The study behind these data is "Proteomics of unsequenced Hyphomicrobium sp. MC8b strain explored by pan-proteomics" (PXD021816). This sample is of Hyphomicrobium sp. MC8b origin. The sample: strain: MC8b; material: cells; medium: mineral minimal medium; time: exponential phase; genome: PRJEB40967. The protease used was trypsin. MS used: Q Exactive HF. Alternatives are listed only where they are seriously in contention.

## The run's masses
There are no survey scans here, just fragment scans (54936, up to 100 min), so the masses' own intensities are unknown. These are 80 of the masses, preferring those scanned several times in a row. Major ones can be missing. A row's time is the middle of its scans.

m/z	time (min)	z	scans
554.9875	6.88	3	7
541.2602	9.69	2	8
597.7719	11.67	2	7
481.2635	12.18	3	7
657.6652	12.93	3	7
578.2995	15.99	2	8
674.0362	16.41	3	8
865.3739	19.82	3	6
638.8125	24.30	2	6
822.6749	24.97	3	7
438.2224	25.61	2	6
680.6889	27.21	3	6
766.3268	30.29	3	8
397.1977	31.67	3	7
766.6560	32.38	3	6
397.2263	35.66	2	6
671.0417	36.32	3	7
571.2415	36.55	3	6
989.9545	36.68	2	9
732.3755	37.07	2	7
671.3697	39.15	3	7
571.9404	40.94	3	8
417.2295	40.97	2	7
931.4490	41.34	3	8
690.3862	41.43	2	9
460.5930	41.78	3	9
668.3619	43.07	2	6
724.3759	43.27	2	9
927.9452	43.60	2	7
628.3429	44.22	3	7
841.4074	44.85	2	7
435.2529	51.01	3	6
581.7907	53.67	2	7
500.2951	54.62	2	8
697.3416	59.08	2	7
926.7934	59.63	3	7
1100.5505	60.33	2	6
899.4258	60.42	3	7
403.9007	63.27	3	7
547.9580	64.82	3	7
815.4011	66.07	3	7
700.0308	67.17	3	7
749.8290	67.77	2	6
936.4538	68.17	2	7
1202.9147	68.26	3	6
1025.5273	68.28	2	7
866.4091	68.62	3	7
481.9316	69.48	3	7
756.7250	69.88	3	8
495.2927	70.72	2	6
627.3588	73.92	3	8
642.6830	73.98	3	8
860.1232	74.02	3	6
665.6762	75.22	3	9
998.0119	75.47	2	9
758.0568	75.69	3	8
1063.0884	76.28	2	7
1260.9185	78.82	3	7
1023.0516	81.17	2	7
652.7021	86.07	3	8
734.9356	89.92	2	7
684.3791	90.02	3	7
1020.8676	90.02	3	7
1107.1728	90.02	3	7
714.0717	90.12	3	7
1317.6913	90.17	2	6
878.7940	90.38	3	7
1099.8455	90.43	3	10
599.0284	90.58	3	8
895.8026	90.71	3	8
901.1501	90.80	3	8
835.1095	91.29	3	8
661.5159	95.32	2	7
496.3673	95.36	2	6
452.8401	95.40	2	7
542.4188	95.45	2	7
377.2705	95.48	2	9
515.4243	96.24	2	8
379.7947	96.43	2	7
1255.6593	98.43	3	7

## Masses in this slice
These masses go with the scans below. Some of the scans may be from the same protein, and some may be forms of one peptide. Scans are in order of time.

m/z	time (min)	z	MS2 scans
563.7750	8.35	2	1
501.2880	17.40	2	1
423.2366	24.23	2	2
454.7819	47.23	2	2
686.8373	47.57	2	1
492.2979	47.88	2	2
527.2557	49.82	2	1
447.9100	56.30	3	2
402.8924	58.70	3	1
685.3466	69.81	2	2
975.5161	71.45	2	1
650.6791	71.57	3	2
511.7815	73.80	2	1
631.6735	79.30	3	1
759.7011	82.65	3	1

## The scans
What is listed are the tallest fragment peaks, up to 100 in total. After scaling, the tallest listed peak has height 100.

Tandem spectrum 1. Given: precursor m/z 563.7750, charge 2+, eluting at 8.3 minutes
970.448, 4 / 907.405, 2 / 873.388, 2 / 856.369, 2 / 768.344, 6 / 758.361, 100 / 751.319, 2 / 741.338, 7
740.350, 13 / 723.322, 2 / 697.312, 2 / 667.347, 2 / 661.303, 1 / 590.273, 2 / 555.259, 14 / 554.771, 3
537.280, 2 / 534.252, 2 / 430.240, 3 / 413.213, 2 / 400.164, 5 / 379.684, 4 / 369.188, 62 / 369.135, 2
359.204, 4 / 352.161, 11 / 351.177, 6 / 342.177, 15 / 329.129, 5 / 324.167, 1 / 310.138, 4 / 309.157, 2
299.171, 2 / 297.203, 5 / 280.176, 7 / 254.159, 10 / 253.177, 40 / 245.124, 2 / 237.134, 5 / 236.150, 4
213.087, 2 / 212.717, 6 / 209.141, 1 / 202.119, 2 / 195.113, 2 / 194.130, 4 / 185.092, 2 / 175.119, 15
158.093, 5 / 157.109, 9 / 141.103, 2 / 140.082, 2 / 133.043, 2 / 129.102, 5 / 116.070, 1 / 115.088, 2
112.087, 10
Best match: RPDPAC[Carbamidomethyl]APSR
Reliability: firm, 99%
Assignments:
y1 +R 175.119
y3 +PS 359.204
y4 +A 430.240
y5 +C[Carbamidomethyl] 590.273
y6 +A 661.303
y7 +P 758.361
y7^2+ 379.684
y8 +D 873.388
y9 +P 970.448
b2 +RP 254.159
b3 +D 369.188
b5 +PA 537.280
b6 +C[Carbamidomethyl] 697.312
b7 +A 768.344
y1-H2O 157.109
y1-NH3 158.093
y2-NH3 245.124
y3-NH3 342.177
y4-NH3 413.213
y7-H2O 740.350
y7-NH3 741.338
y8-NH3 856.369
b2-H2O 236.150
b2-NH3 237.134
b3-H2O 351.177
b3-NH3 352.161
b7-NH3 751.319
precursor-H2O^2+ 554.771
precursor-NH3^2+ 555.259
PS internal 185.092
PD internal 213.087
PDP internal 310.138
PAC[Carbamidomethyl] internal 329.129
PAC[Carbamidomethyl]A internal 400.164
immonium R-NH3 112.087
immonium C(cam) 133.043

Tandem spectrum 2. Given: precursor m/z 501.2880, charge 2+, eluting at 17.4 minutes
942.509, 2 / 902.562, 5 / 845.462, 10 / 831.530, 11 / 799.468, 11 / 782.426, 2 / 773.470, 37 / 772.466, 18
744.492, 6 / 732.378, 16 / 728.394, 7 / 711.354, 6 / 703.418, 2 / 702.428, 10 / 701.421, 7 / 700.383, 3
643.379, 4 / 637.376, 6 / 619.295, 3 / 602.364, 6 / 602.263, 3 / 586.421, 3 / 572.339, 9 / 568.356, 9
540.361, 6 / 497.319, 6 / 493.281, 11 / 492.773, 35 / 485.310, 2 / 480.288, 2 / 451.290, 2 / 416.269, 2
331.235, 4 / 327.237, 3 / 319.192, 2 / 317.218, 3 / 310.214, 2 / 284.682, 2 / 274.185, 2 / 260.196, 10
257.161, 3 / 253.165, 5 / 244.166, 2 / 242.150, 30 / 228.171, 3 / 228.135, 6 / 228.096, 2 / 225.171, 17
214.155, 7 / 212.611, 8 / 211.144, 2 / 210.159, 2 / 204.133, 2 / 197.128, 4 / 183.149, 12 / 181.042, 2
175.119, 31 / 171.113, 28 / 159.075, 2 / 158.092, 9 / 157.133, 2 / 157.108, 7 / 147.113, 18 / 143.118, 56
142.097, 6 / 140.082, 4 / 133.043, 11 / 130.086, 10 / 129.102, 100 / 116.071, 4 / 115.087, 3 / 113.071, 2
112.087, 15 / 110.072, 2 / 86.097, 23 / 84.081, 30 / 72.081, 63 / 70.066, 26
Best match: RLLNAC[Carbamidomethyl]VR
Reliability: firm, 99%
Assignments:
y1 +R 175.119
y2 +V 274.185
y5 +NAC[Carbamidomethyl] 619.295
y6 +L 732.378
y7 +L 845.462
b4 497.319
b5 +A 568.356
b5^2+ 284.682
b6 +C[Carbamidomethyl] 728.394
y1-H2O 157.108
y1-NH3 158.092
y2-NH3 257.161
y5-NH3 602.263
b2-NH3 253.165
b4-NH3 480.288
b6-NH3 711.354
a5 540.361
precursor-NH3^2+ 492.773
immonium V 72.081
immonium L/I 86.097
immonium R-NH3 112.087
immonium C(cam) 133.043

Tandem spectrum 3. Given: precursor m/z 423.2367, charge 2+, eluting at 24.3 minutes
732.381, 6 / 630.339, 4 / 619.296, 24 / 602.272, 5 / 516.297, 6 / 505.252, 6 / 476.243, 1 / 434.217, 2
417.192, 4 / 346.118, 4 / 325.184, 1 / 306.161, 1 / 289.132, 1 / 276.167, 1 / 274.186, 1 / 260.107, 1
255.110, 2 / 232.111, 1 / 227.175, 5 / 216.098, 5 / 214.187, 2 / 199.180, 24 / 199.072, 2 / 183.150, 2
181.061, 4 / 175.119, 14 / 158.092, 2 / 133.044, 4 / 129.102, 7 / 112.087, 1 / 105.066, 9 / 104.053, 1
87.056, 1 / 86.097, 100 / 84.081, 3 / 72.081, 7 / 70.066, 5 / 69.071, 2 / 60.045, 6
Compared with scan 2, the neutral mass is about 156.10 Da lighter. The peaks in common include scan 2's y1, y2, y5 and y6.
Best match: LLNAC[Carbamidomethyl]VR
Reliability: firm, 99%
Assignments:
y1 +R 175.119
y2 +V 274.186
y3 +C[Carbamidomethyl] 434.217
y4 +A 505.252
y5 +N 619.296
y6 +L 732.381
b2 +LL 227.175
y1-NH3 158.092
y3-NH3 417.192
y5-NH3 602.272
a2 199.180
C[Carbamidomethyl]V-CO internal 232.111
C[Carbamidomethyl]V internal 260.107
NAC[Carbamidomethyl] internal 346.118
immonium V 72.081
immonium L/I 86.097
immonium N 87.056
immonium R-NH3 112.087
immonium C(cam) 133.044

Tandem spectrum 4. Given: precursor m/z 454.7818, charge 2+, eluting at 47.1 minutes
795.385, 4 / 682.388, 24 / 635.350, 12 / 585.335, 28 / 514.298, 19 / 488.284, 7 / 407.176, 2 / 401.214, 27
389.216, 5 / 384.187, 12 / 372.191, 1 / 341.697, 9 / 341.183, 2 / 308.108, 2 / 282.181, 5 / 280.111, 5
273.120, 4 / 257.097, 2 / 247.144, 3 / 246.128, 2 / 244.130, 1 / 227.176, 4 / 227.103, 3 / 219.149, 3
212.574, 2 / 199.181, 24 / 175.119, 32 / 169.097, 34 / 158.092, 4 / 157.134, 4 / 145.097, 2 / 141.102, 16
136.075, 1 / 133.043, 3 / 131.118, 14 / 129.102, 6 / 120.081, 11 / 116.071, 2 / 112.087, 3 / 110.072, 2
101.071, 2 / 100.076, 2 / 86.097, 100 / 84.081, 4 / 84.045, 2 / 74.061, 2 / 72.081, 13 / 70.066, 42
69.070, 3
Best match: ILPALPER
Reliability: firm, 99%
Assignments:
y1 +R 175.119
y3 +PE 401.214
y4 +L 514.298
y5 +A 585.335
y6 +P 682.388
y6^2+ 341.697
b2 +IL 227.176
y1-NH3 158.092
y3-NH3 384.187
a2 199.181
PA-CO internal 141.102
PA internal 169.097
PE internal 227.103
LPA internal 282.181
immonium P 70.066
immonium E-H2O 84.045
immonium L/I 86.097
immonium R-NH3 112.087

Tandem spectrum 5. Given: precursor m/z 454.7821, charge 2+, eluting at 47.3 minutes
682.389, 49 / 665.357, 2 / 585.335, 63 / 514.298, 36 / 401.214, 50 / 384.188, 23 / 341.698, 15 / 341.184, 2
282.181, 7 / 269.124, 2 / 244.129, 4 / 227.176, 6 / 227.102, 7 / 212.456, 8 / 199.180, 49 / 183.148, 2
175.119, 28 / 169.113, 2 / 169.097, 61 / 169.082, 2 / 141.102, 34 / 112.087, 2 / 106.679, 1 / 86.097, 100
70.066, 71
The same precursor as scan 4 and at about the same time. Recurring here: scan 4's b2, y1, y3, y4, y5, y6 and y6^2+.
Best match: ILPALPER
Reliability: firm, 99%
Assignments:
y1 +R 175.119
y3 +PE 401.214
y4 +L 514.298
y5 +A 585.335
y6 +P 682.389
y6^2+ 341.698
b2 +IL 227.176
y3-NH3 384.188
y6-NH3 665.357
a2 199.180
PA-CO internal 141.102
PA internal 169.097
PE internal 227.102
LPA internal 282.181
immonium P 70.066
immonium L/I 86.097
immonium R-NH3 112.087

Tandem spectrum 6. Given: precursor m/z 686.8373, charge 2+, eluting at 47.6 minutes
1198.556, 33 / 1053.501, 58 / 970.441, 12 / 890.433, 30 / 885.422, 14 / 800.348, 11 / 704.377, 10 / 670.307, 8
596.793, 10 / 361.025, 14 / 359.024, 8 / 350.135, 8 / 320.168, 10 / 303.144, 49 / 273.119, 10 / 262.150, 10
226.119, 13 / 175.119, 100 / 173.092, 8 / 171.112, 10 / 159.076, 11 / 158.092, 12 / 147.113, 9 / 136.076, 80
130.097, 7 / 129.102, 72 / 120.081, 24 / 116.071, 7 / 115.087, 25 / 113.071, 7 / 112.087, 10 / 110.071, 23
Best match: YRYGEMIGLDR
Reliability: firm, 99%
Assignments:
y1 +R 175.119
y6 704.377
y8 +GE 890.433
y9 +Y 1053.501
b2 +YR 320.168
b6 800.348
b8 +IG 970.441
b10 +LD 1198.556
y1-NH3 158.092
y2-NH3 273.119
y10-NH3^2+ 596.793
b2-NH3 303.144
IG internal 171.112
YGE internal 350.135
immonium R-NH3 112.087
immonium Y 136.076

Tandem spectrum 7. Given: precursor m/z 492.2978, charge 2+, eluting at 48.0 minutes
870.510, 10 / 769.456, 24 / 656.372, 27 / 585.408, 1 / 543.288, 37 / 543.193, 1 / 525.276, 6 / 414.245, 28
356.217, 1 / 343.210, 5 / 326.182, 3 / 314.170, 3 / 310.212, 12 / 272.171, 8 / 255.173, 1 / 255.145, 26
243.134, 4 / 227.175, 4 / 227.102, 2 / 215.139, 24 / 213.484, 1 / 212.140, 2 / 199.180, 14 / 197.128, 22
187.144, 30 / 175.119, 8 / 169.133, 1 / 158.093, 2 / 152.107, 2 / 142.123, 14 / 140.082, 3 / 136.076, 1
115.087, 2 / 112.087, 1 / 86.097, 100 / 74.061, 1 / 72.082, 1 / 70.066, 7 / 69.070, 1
Best match: ITLIEAAPR
Reliability: firm, 99%
Assignments:
y1 +R 175.119
y2 +P 272.171
y3 +A 343.210
y4 +A 414.245
y5 +E 543.288
y6 +I 656.372
y7 +L 769.456
y8 +T 870.510
b2 +IT 215.139
y1-NH3 158.093
y2-NH3 255.145
y3-NH3 326.182
y5-H2O 525.276
b2-H2O 197.128
b3-H2O 310.212
a2 187.144
LI-CO internal 199.180
LI internal 227.175
IE internal 243.134
IEA internal 314.170
LIE internal 356.217
immonium P 70.066
immonium T 74.061
immonium L/I 86.097
immonium R-NH3 112.087

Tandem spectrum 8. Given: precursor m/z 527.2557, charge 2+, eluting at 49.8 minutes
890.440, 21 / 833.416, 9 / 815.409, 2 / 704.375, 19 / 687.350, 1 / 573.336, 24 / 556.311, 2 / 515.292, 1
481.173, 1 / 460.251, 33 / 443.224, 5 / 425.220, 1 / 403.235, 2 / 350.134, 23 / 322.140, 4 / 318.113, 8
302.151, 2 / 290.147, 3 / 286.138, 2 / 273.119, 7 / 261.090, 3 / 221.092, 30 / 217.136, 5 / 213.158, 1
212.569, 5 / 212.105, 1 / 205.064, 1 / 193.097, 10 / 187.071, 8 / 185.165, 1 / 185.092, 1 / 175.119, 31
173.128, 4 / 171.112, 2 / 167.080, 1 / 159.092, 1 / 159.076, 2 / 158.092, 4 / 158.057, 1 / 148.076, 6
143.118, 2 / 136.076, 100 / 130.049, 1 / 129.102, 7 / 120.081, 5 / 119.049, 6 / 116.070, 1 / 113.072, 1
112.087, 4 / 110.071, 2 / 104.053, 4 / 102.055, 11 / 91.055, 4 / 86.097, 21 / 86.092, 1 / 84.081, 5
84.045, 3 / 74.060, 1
Relative to scan 6, the neutral mass is about 319.16 Da lighter. Recurring here: that scan's y1, y6 and y8. Shifted by that mass: scan 6's b6 to 481.173 (b4 here).
Best match: YGEMIGLDR
Reliability: firm, 99%
Assignments:
y1 +R 175.119
y2 +D 290.147
y4 +GL 460.251
y5 +I 573.336
y6 +M 704.375
y7 +E 833.416
y8 +G 890.440
b2 +YG 221.092
b3 +E 350.134
b4 +M 481.173
y1-NH3 158.092
y2-NH3 273.119
y4-NH3 443.224
y5-NH3 556.311
y6-NH3 687.350
y7-H2O 815.409
a2 193.097
a3 322.140
IG-CO internal 143.118
GE-CO internal 159.076
IG internal 171.112
GE internal 187.071
EM internal 261.090
GLD internal 286.138
MIG internal 302.151
GEM internal 318.113
immonium E-H2O 84.045
immonium L/I 86.097
immonium E 102.055
immonium M 104.053
immonium R-NH3 112.087
immonium Y 136.076

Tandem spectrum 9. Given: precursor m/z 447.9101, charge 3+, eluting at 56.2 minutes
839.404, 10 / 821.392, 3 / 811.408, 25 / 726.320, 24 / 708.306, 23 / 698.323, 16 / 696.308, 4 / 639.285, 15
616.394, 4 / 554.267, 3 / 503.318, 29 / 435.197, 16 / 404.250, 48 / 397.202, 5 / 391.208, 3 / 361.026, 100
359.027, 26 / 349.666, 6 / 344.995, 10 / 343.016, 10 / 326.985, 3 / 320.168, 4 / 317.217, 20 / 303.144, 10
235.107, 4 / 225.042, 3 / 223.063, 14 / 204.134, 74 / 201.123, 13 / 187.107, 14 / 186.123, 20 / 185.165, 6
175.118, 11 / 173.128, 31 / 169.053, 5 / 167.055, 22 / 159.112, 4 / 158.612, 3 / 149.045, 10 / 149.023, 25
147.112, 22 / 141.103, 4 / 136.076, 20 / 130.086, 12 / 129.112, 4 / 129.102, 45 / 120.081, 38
Best match: YRDFGSLVSLGK
Reliability: firm, 99%
Assignments:
y1 +K 147.112
y2 +G 204.134
y3 +L 317.217
y3^2+ 159.112
y4 +S 404.250
y5 +V 503.318
y6 +L 616.394
b2 +YR 320.168
b3 +D 435.197
b5 +FG 639.285
b6 +S 726.320
b7 +L 839.404
y1-H2O 129.102
y1-NH3 130.086
y2-H2O 186.123
y2-NH3 187.107
b2-NH3 303.144
b6-H2O 708.306
b7-H2O 821.392
a6 698.323
a7 811.408
SL-CO internal 173.128
SL internal 201.123
immonium F 120.081
immonium R 129.112
immonium Y 136.076

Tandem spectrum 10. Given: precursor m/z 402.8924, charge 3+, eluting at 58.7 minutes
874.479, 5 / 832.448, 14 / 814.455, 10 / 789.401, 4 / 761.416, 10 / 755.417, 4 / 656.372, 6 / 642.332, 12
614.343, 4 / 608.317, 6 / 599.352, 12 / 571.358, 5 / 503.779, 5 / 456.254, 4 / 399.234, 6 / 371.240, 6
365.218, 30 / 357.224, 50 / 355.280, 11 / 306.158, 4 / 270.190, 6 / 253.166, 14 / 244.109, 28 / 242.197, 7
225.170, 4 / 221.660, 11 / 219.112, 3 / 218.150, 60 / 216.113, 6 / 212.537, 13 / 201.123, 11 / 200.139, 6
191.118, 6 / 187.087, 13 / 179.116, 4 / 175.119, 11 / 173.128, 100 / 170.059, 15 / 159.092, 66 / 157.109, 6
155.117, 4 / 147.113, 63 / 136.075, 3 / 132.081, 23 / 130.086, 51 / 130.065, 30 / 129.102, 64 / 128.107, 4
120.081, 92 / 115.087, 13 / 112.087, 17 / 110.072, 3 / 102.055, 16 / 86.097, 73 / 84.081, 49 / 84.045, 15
Best match: SLRIEGWFAK
Reliability: firm, 99%
Assignments:
y1 +K 147.113
y2 +A 218.150
y3 +F 365.218
y5 +GW 608.317
y8^2+ +RIE 503.779
b2 +SL 201.123
b3 +R 357.224
b3^2+ 179.116
b5 +IE 599.352
b6 +G 656.372
y1-H2O 129.102
y1-NH3 130.086
y2-H2O 200.139
a2 173.128
a5 571.358
FA-CO internal 191.118
GW-CO internal 216.113
FA internal 219.112
LR-CO internal 242.197
GW internal 244.109
LR internal 270.190
RIE internal 399.234
RIEG internal 456.254
immonium E-H2O 84.045
immonium K-NH3 84.081
immonium L/I 86.097
immonium E 102.055
immonium R-NH3 112.087
immonium F 120.081
immonium W 159.092

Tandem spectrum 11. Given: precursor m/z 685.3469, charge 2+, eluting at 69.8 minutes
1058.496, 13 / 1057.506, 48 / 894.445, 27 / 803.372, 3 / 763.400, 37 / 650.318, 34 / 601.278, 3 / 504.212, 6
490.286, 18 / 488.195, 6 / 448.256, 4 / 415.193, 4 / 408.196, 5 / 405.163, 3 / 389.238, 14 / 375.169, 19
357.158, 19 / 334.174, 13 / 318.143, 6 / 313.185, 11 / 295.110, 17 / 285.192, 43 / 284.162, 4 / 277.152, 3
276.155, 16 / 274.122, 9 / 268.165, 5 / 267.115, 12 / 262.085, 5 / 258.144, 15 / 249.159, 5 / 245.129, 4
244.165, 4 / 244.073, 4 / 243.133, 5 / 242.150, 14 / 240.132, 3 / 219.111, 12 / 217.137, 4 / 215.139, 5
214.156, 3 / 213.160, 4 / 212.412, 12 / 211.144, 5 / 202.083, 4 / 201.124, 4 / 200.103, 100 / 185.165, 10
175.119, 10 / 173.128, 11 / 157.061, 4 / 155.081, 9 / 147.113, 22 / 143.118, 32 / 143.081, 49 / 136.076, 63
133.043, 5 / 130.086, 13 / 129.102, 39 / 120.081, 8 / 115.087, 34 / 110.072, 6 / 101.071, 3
Best match: AAGLYMIC[Carbamidomethyl]TIEK
Reliability: firm, 99%
Assignments:
y1 +K 147.113
y2 +E 276.155
y3 +I 389.238
y4 +T 490.286
y5 +C[Carbamidomethyl] 650.318
y6 +I 763.400
y7 +M 894.445
y8 +Y 1057.506
b2 +AA 143.081
b3 +G 200.103
b4 +L 313.185
y1-H2O 129.102
y1-NH3 130.086
y2-H2O 258.144
a2 115.087
a4 285.192
TI internal 215.139
MI-CO internal 217.137
AGL internal 242.150
IE internal 243.133
C[Carbamidomethyl]T-H2O internal 244.073
MI internal 245.129
LY-CO internal 249.159
C[Carbamidomethyl]T internal 262.085
YM-CO internal 267.115
IC[Carbamidomethyl] internal 274.122
LY internal 277.152
YM internal 295.110
GLY internal 334.174
IC[Carbamidomethyl]T-H2O internal 357.158
IC[Carbamidomethyl]T internal 375.169
MIC[Carbamidomethyl] internal 405.163
LYM internal 408.196
C[Carbamidomethyl]TIE internal 504.212
immonium C(cam) 133.043
immonium Y 136.076

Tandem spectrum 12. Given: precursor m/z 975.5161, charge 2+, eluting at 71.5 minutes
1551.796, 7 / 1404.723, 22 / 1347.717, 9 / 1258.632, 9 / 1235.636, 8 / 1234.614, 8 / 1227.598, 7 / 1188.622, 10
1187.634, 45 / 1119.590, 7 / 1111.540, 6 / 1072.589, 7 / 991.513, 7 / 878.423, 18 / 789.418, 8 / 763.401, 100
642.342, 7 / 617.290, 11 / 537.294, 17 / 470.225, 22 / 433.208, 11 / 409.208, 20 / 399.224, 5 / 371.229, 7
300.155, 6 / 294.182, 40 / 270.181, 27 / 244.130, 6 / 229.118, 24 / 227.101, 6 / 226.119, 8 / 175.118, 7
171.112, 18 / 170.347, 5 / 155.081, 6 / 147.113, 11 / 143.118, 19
Best match: GLVEFGLDKIDPEKDFK
Reliability: firm, 99%
Assignments:
y1 +K 147.113
y2 +F 294.182
y3 +D 409.208
y4 +K 537.294
y6 +PE 763.401
y7 +D 878.423
y8 +I 991.513
y9 +K 1119.590
y10 +D 1234.614
y11 +L 1347.717
y12 +G 1404.723
y13 +F 1551.796
b2 +GL 171.112
b3 +V 270.181
b4 +E 399.224
b10 1072.589
b11 +D 1187.634
a2 143.118
a4 371.229
PE internal 227.101
VE internal 229.118
DK internal 244.130
VEFG internal 433.208
DPEK internal 470.225
PEKDF internal 617.290

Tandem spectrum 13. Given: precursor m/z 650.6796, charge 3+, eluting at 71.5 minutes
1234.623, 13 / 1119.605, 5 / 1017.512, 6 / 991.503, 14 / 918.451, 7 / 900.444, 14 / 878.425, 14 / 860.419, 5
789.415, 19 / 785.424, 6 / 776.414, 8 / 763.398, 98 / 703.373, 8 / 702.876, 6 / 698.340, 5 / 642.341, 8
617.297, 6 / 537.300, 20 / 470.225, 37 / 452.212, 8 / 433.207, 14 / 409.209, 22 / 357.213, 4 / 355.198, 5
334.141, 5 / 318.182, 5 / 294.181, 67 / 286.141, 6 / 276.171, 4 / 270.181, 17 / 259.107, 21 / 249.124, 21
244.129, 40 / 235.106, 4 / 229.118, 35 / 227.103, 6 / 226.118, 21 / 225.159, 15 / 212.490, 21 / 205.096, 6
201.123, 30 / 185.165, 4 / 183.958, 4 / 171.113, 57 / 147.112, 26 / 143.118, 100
Same neutral mass as scan 12, at another charge and at about the same time. Recurring here: that scan's y2, y3, y4, y6, y7, y8, y9 and y10.
Best match: GLVEFGLDKIDPEKDFK
Reliability: firm, 99%
Assignments:
y1 +K 147.112
y2 +F 294.181
y3 +D 409.209
y4 +K 537.300
y6 +PE 763.398
y7 +D 878.425
y8 +I 991.503
y9 +K 1119.605
y10 +D 1234.623
y12^2+ +GL 702.876
y13^2+ +F 776.414
b2 +GL 171.113
b3 +V 270.181
y2-H2O 276.171
y7-H2O 860.419
a2 143.118
VE-CO internal 201.123
FG internal 205.096
PE internal 227.103
VE internal 229.118
DK internal 244.129
GLD internal 286.141
FGL internal 318.182
EFG internal 334.141
PEK internal 355.198
LDK internal 357.213
VEFG internal 433.207
DPEK internal 470.225
PEKDF internal 617.297
y12^2+ isotope 703.373

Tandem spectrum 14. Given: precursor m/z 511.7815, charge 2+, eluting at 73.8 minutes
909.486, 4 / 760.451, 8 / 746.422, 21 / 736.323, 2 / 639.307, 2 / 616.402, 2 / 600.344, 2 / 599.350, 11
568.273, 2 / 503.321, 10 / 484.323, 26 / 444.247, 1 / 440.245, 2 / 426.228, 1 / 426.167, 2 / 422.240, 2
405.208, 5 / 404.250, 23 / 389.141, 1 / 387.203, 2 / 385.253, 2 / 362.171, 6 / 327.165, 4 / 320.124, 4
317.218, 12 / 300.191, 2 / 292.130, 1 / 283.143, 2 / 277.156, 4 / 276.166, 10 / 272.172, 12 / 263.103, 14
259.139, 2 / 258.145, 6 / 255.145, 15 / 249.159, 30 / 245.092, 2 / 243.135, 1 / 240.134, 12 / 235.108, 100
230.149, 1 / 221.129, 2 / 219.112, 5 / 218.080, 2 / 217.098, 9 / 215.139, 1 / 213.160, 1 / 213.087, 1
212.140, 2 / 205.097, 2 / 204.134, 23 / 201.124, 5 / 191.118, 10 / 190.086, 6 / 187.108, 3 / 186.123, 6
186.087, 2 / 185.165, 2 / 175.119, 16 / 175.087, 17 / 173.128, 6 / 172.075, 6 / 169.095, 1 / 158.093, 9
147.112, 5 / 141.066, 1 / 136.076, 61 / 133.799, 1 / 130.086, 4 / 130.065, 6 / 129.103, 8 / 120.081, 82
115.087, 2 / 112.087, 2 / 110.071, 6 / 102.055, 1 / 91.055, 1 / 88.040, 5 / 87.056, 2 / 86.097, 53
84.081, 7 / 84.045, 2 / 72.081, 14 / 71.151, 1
Relative to scan 9, this peptide measures about 319.16 Da lighter. Recurring here: that scan's y1, y2, y3, y4, y5 and y6. Shifted by that mass: that scan's b5 to 320.124 (b3 here).
Best match: DFGSLVSLGK
Reliability: firm, 99%
Assignments:
y1 +K 147.112
y2 +G 204.134
y3 +L 317.218
y4 +S 404.250
y5 +V 503.321
y6 +L 616.402
y8 +GS 760.451
b2 +DF 263.103
b3 +G 320.124
y1-H2O 129.103
y1-NH3 130.086
y2-H2O 186.123
y2-NH3 187.108
y3-NH3 300.191
b2-H2O 245.092
b4-H2O 389.141
a1 88.040
a2 235.108
a3 292.130
SL-CO internal 173.128
LV-CO internal 185.165
SL internal 201.124
FG internal 205.097
LV internal 213.160
GSL-H2O internal 240.134
GSL internal 258.145
immonium V 72.081
immonium K-NH3 84.081
immonium L/I 86.097
immonium F 120.081
Probable co-eluting peptide: LYFDVIPR (2+, m/z 511.79): y1 175.119, y2 272.172, b2 277.156, y3 385.253, y4 484.323, y5 599.350, y6 746.422, y7 909.486

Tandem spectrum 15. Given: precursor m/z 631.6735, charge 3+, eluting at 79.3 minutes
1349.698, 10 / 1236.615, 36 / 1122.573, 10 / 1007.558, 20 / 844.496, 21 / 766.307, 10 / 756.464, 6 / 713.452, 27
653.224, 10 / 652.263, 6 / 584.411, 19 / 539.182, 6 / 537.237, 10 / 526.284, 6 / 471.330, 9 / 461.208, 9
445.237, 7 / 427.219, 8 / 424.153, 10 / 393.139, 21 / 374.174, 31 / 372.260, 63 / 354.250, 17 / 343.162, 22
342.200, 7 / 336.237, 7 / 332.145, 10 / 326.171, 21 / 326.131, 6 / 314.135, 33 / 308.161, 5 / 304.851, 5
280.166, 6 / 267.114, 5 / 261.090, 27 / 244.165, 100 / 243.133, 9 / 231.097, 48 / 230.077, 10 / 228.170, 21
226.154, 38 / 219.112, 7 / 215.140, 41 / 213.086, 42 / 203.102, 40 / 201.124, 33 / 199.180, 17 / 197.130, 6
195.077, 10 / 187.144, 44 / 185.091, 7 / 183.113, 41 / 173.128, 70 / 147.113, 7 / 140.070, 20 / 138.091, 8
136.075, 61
Best match: ISETLLNDYMELVKPK
Reliability: firm, 99%
Assignments:
y1 +K 147.113
y2 +P 244.165
y3 +K 372.260
y4 +V 471.330
y5 +L 584.411
y6 +E 713.452
y7 +M 844.496
y8 +Y 1007.558
y9 +D 1122.573
y10 +N 1236.615
y11 +L 1349.698
b2 +IS 201.124
y2-H2O 226.154
y3-H2O 354.250
b2-H2O 183.113
b5-H2O 526.284
a2 173.128
TL-CO internal 187.144
TL-H2O internal 197.130
ET-CO internal 203.102
ET-H2O internal 213.086
TL internal 215.140
VK internal 228.170
ND internal 230.077
ET internal 231.097
EL internal 243.133
ME internal 261.090
ELV internal 342.200
LND internal 343.162
MEL internal 374.174
NDY internal 393.139
YME internal 424.153
YMEL internal 537.237
DYME internal 539.182
immonium Y 136.075

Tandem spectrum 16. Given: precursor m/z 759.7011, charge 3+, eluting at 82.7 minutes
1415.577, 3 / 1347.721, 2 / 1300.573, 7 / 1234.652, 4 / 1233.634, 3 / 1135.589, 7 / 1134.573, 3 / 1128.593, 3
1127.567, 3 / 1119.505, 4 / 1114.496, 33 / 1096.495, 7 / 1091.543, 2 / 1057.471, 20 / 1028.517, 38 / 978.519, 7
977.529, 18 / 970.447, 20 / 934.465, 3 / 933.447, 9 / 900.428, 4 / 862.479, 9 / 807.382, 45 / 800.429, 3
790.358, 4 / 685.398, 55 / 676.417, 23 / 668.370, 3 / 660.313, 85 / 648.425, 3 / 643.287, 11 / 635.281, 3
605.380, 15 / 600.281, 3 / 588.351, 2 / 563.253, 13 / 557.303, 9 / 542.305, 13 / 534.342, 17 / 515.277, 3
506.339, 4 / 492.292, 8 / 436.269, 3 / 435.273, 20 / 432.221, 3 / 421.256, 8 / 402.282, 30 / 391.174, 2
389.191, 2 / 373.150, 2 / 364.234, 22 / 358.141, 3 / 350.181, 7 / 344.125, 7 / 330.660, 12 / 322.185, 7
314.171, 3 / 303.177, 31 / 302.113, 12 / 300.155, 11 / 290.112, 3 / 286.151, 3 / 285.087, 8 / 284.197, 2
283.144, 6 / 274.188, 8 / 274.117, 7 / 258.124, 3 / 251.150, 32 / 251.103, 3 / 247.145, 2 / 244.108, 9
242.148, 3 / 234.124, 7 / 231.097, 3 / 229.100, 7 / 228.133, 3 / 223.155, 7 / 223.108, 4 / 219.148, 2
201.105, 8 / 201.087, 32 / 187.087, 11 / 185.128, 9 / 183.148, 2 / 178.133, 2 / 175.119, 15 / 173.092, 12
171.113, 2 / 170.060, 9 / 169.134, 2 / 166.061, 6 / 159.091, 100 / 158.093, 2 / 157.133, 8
Best match: IHLAVAAWDWGSYFPMEQR
Reliability: firm, 99%
Assignments:
y1 +R 175.119
y2 +Q 303.177
y3 +E 432.221
y4 +M 563.253
y5 +P 660.313
y5^2+ 330.660
y6 +F 807.382
y7 +Y 970.447
y8 +S 1057.471
y9 +G 1114.496
y10 +W 1300.573
y11 +D 1415.577
b2 +IH 251.150
b3 +L 364.234
b4 +A 435.273
b5 +V 534.342
b6 +A 605.380
b7 +A 676.417
b8 +W 862.479
b9 +D 977.529
y1-NH3 158.093
y2-NH3 286.151
y5-NH3 643.287
y6-NH3 790.358
y9-H2O 1096.495
a2 223.155
LA-CO internal 157.133
AV internal 171.113
LA internal 185.128
PM-CO internal 201.105
SY-CO internal 223.108
PM internal 229.100
AVA internal 242.148
WG internal 244.108
SY internal 251.103
AW internal 258.124
WD-CO internal 274.117
LAV internal 284.197
WD internal 302.113
HLA internal 322.185
PME internal 358.141
AWD internal 373.150
HLAV internal 421.256
immonium W 159.091

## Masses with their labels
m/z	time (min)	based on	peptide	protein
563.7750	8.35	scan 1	RPDPAC[Carbamidomethyl]APSR	ilvE
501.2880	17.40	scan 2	RLLNAC[Carbamidomethyl]VR	FAD-dependent pyridine nucleotide-disulfide oxidoreductase (N0B0Y4)
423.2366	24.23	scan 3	LLNAC[Carbamidomethyl]VR	FAD-dependent pyridine nucleotide-disulfide oxidoreductase (N0B0Y4)
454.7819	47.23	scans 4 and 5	ILPALPER	FAD-dependent pyridine nucleotide-disulfide oxidoreductase (N0B0Y4)
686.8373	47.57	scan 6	YRYGEMIGLDR	FAD-dependent pyridine nucleotide-disulfide oxidoreductase (N0B0Y4)
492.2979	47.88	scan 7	ITLIEAAPR	FAD-dependent pyridine nucleotide-disulfide oxidoreductase (N0B0Y4)
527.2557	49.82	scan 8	YGEMIGLDR	FAD-dependent pyridine nucleotide-disulfide oxidoreductase (N0B0Y4)
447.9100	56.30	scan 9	YRDFGSLVSLGK	FAD-dependent pyridine nucleotide-disulfide oxidoreductase (N0B0Y4)
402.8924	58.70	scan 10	SLRIEGWFAK	FAD-dependent pyridine nucleotide-disulfide oxidoreductase (N0B0Y4)
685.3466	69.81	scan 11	AAGLYMIC[Carbamidomethyl]TIEK	ilvE
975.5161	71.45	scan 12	GLVEFGLDKIDPEKDFK	FAD-dependent pyridine nucleotide-disulfide oxidoreductase (N0B0Y4)
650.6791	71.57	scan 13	GLVEFGLDKIDPEKDFK	FAD-dependent pyridine nucleotide-disulfide oxidoreductase (N0B0Y4)
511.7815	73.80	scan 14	DFGSLVSLGK	FAD-dependent pyridine nucleotide-disulfide oxidoreductase (N0B0Y4)
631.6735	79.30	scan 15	ISETLLNDYMELVKPK	ilvE
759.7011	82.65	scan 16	IHLAVAAWDWGSYFPMEQR	ilvE

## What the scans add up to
- Scans 1, 11, 15 and 16: 4 peptides of Branched-chain-amino-acid aminotransferase (ilvE, A0A1I7MYP2, Hyphomicrobium facile). These scans cover residues 118-136, 149-158, 161-172 and 277-292 of its 298 residues.
- Scans 2, 3, 4, 5, 6, 7, 8, 9, 10, 12, 13 and 14: 10 peptides of FAD-dependent pyridine nucleotide-disulfide oxidoreductase (HYPDE_24413, N0B0Y4, Hyphomicrobium denitrificans). These scans cover residues 90-100, 164-171, 208-241, 375-386 and 401-410 of its 450 residues.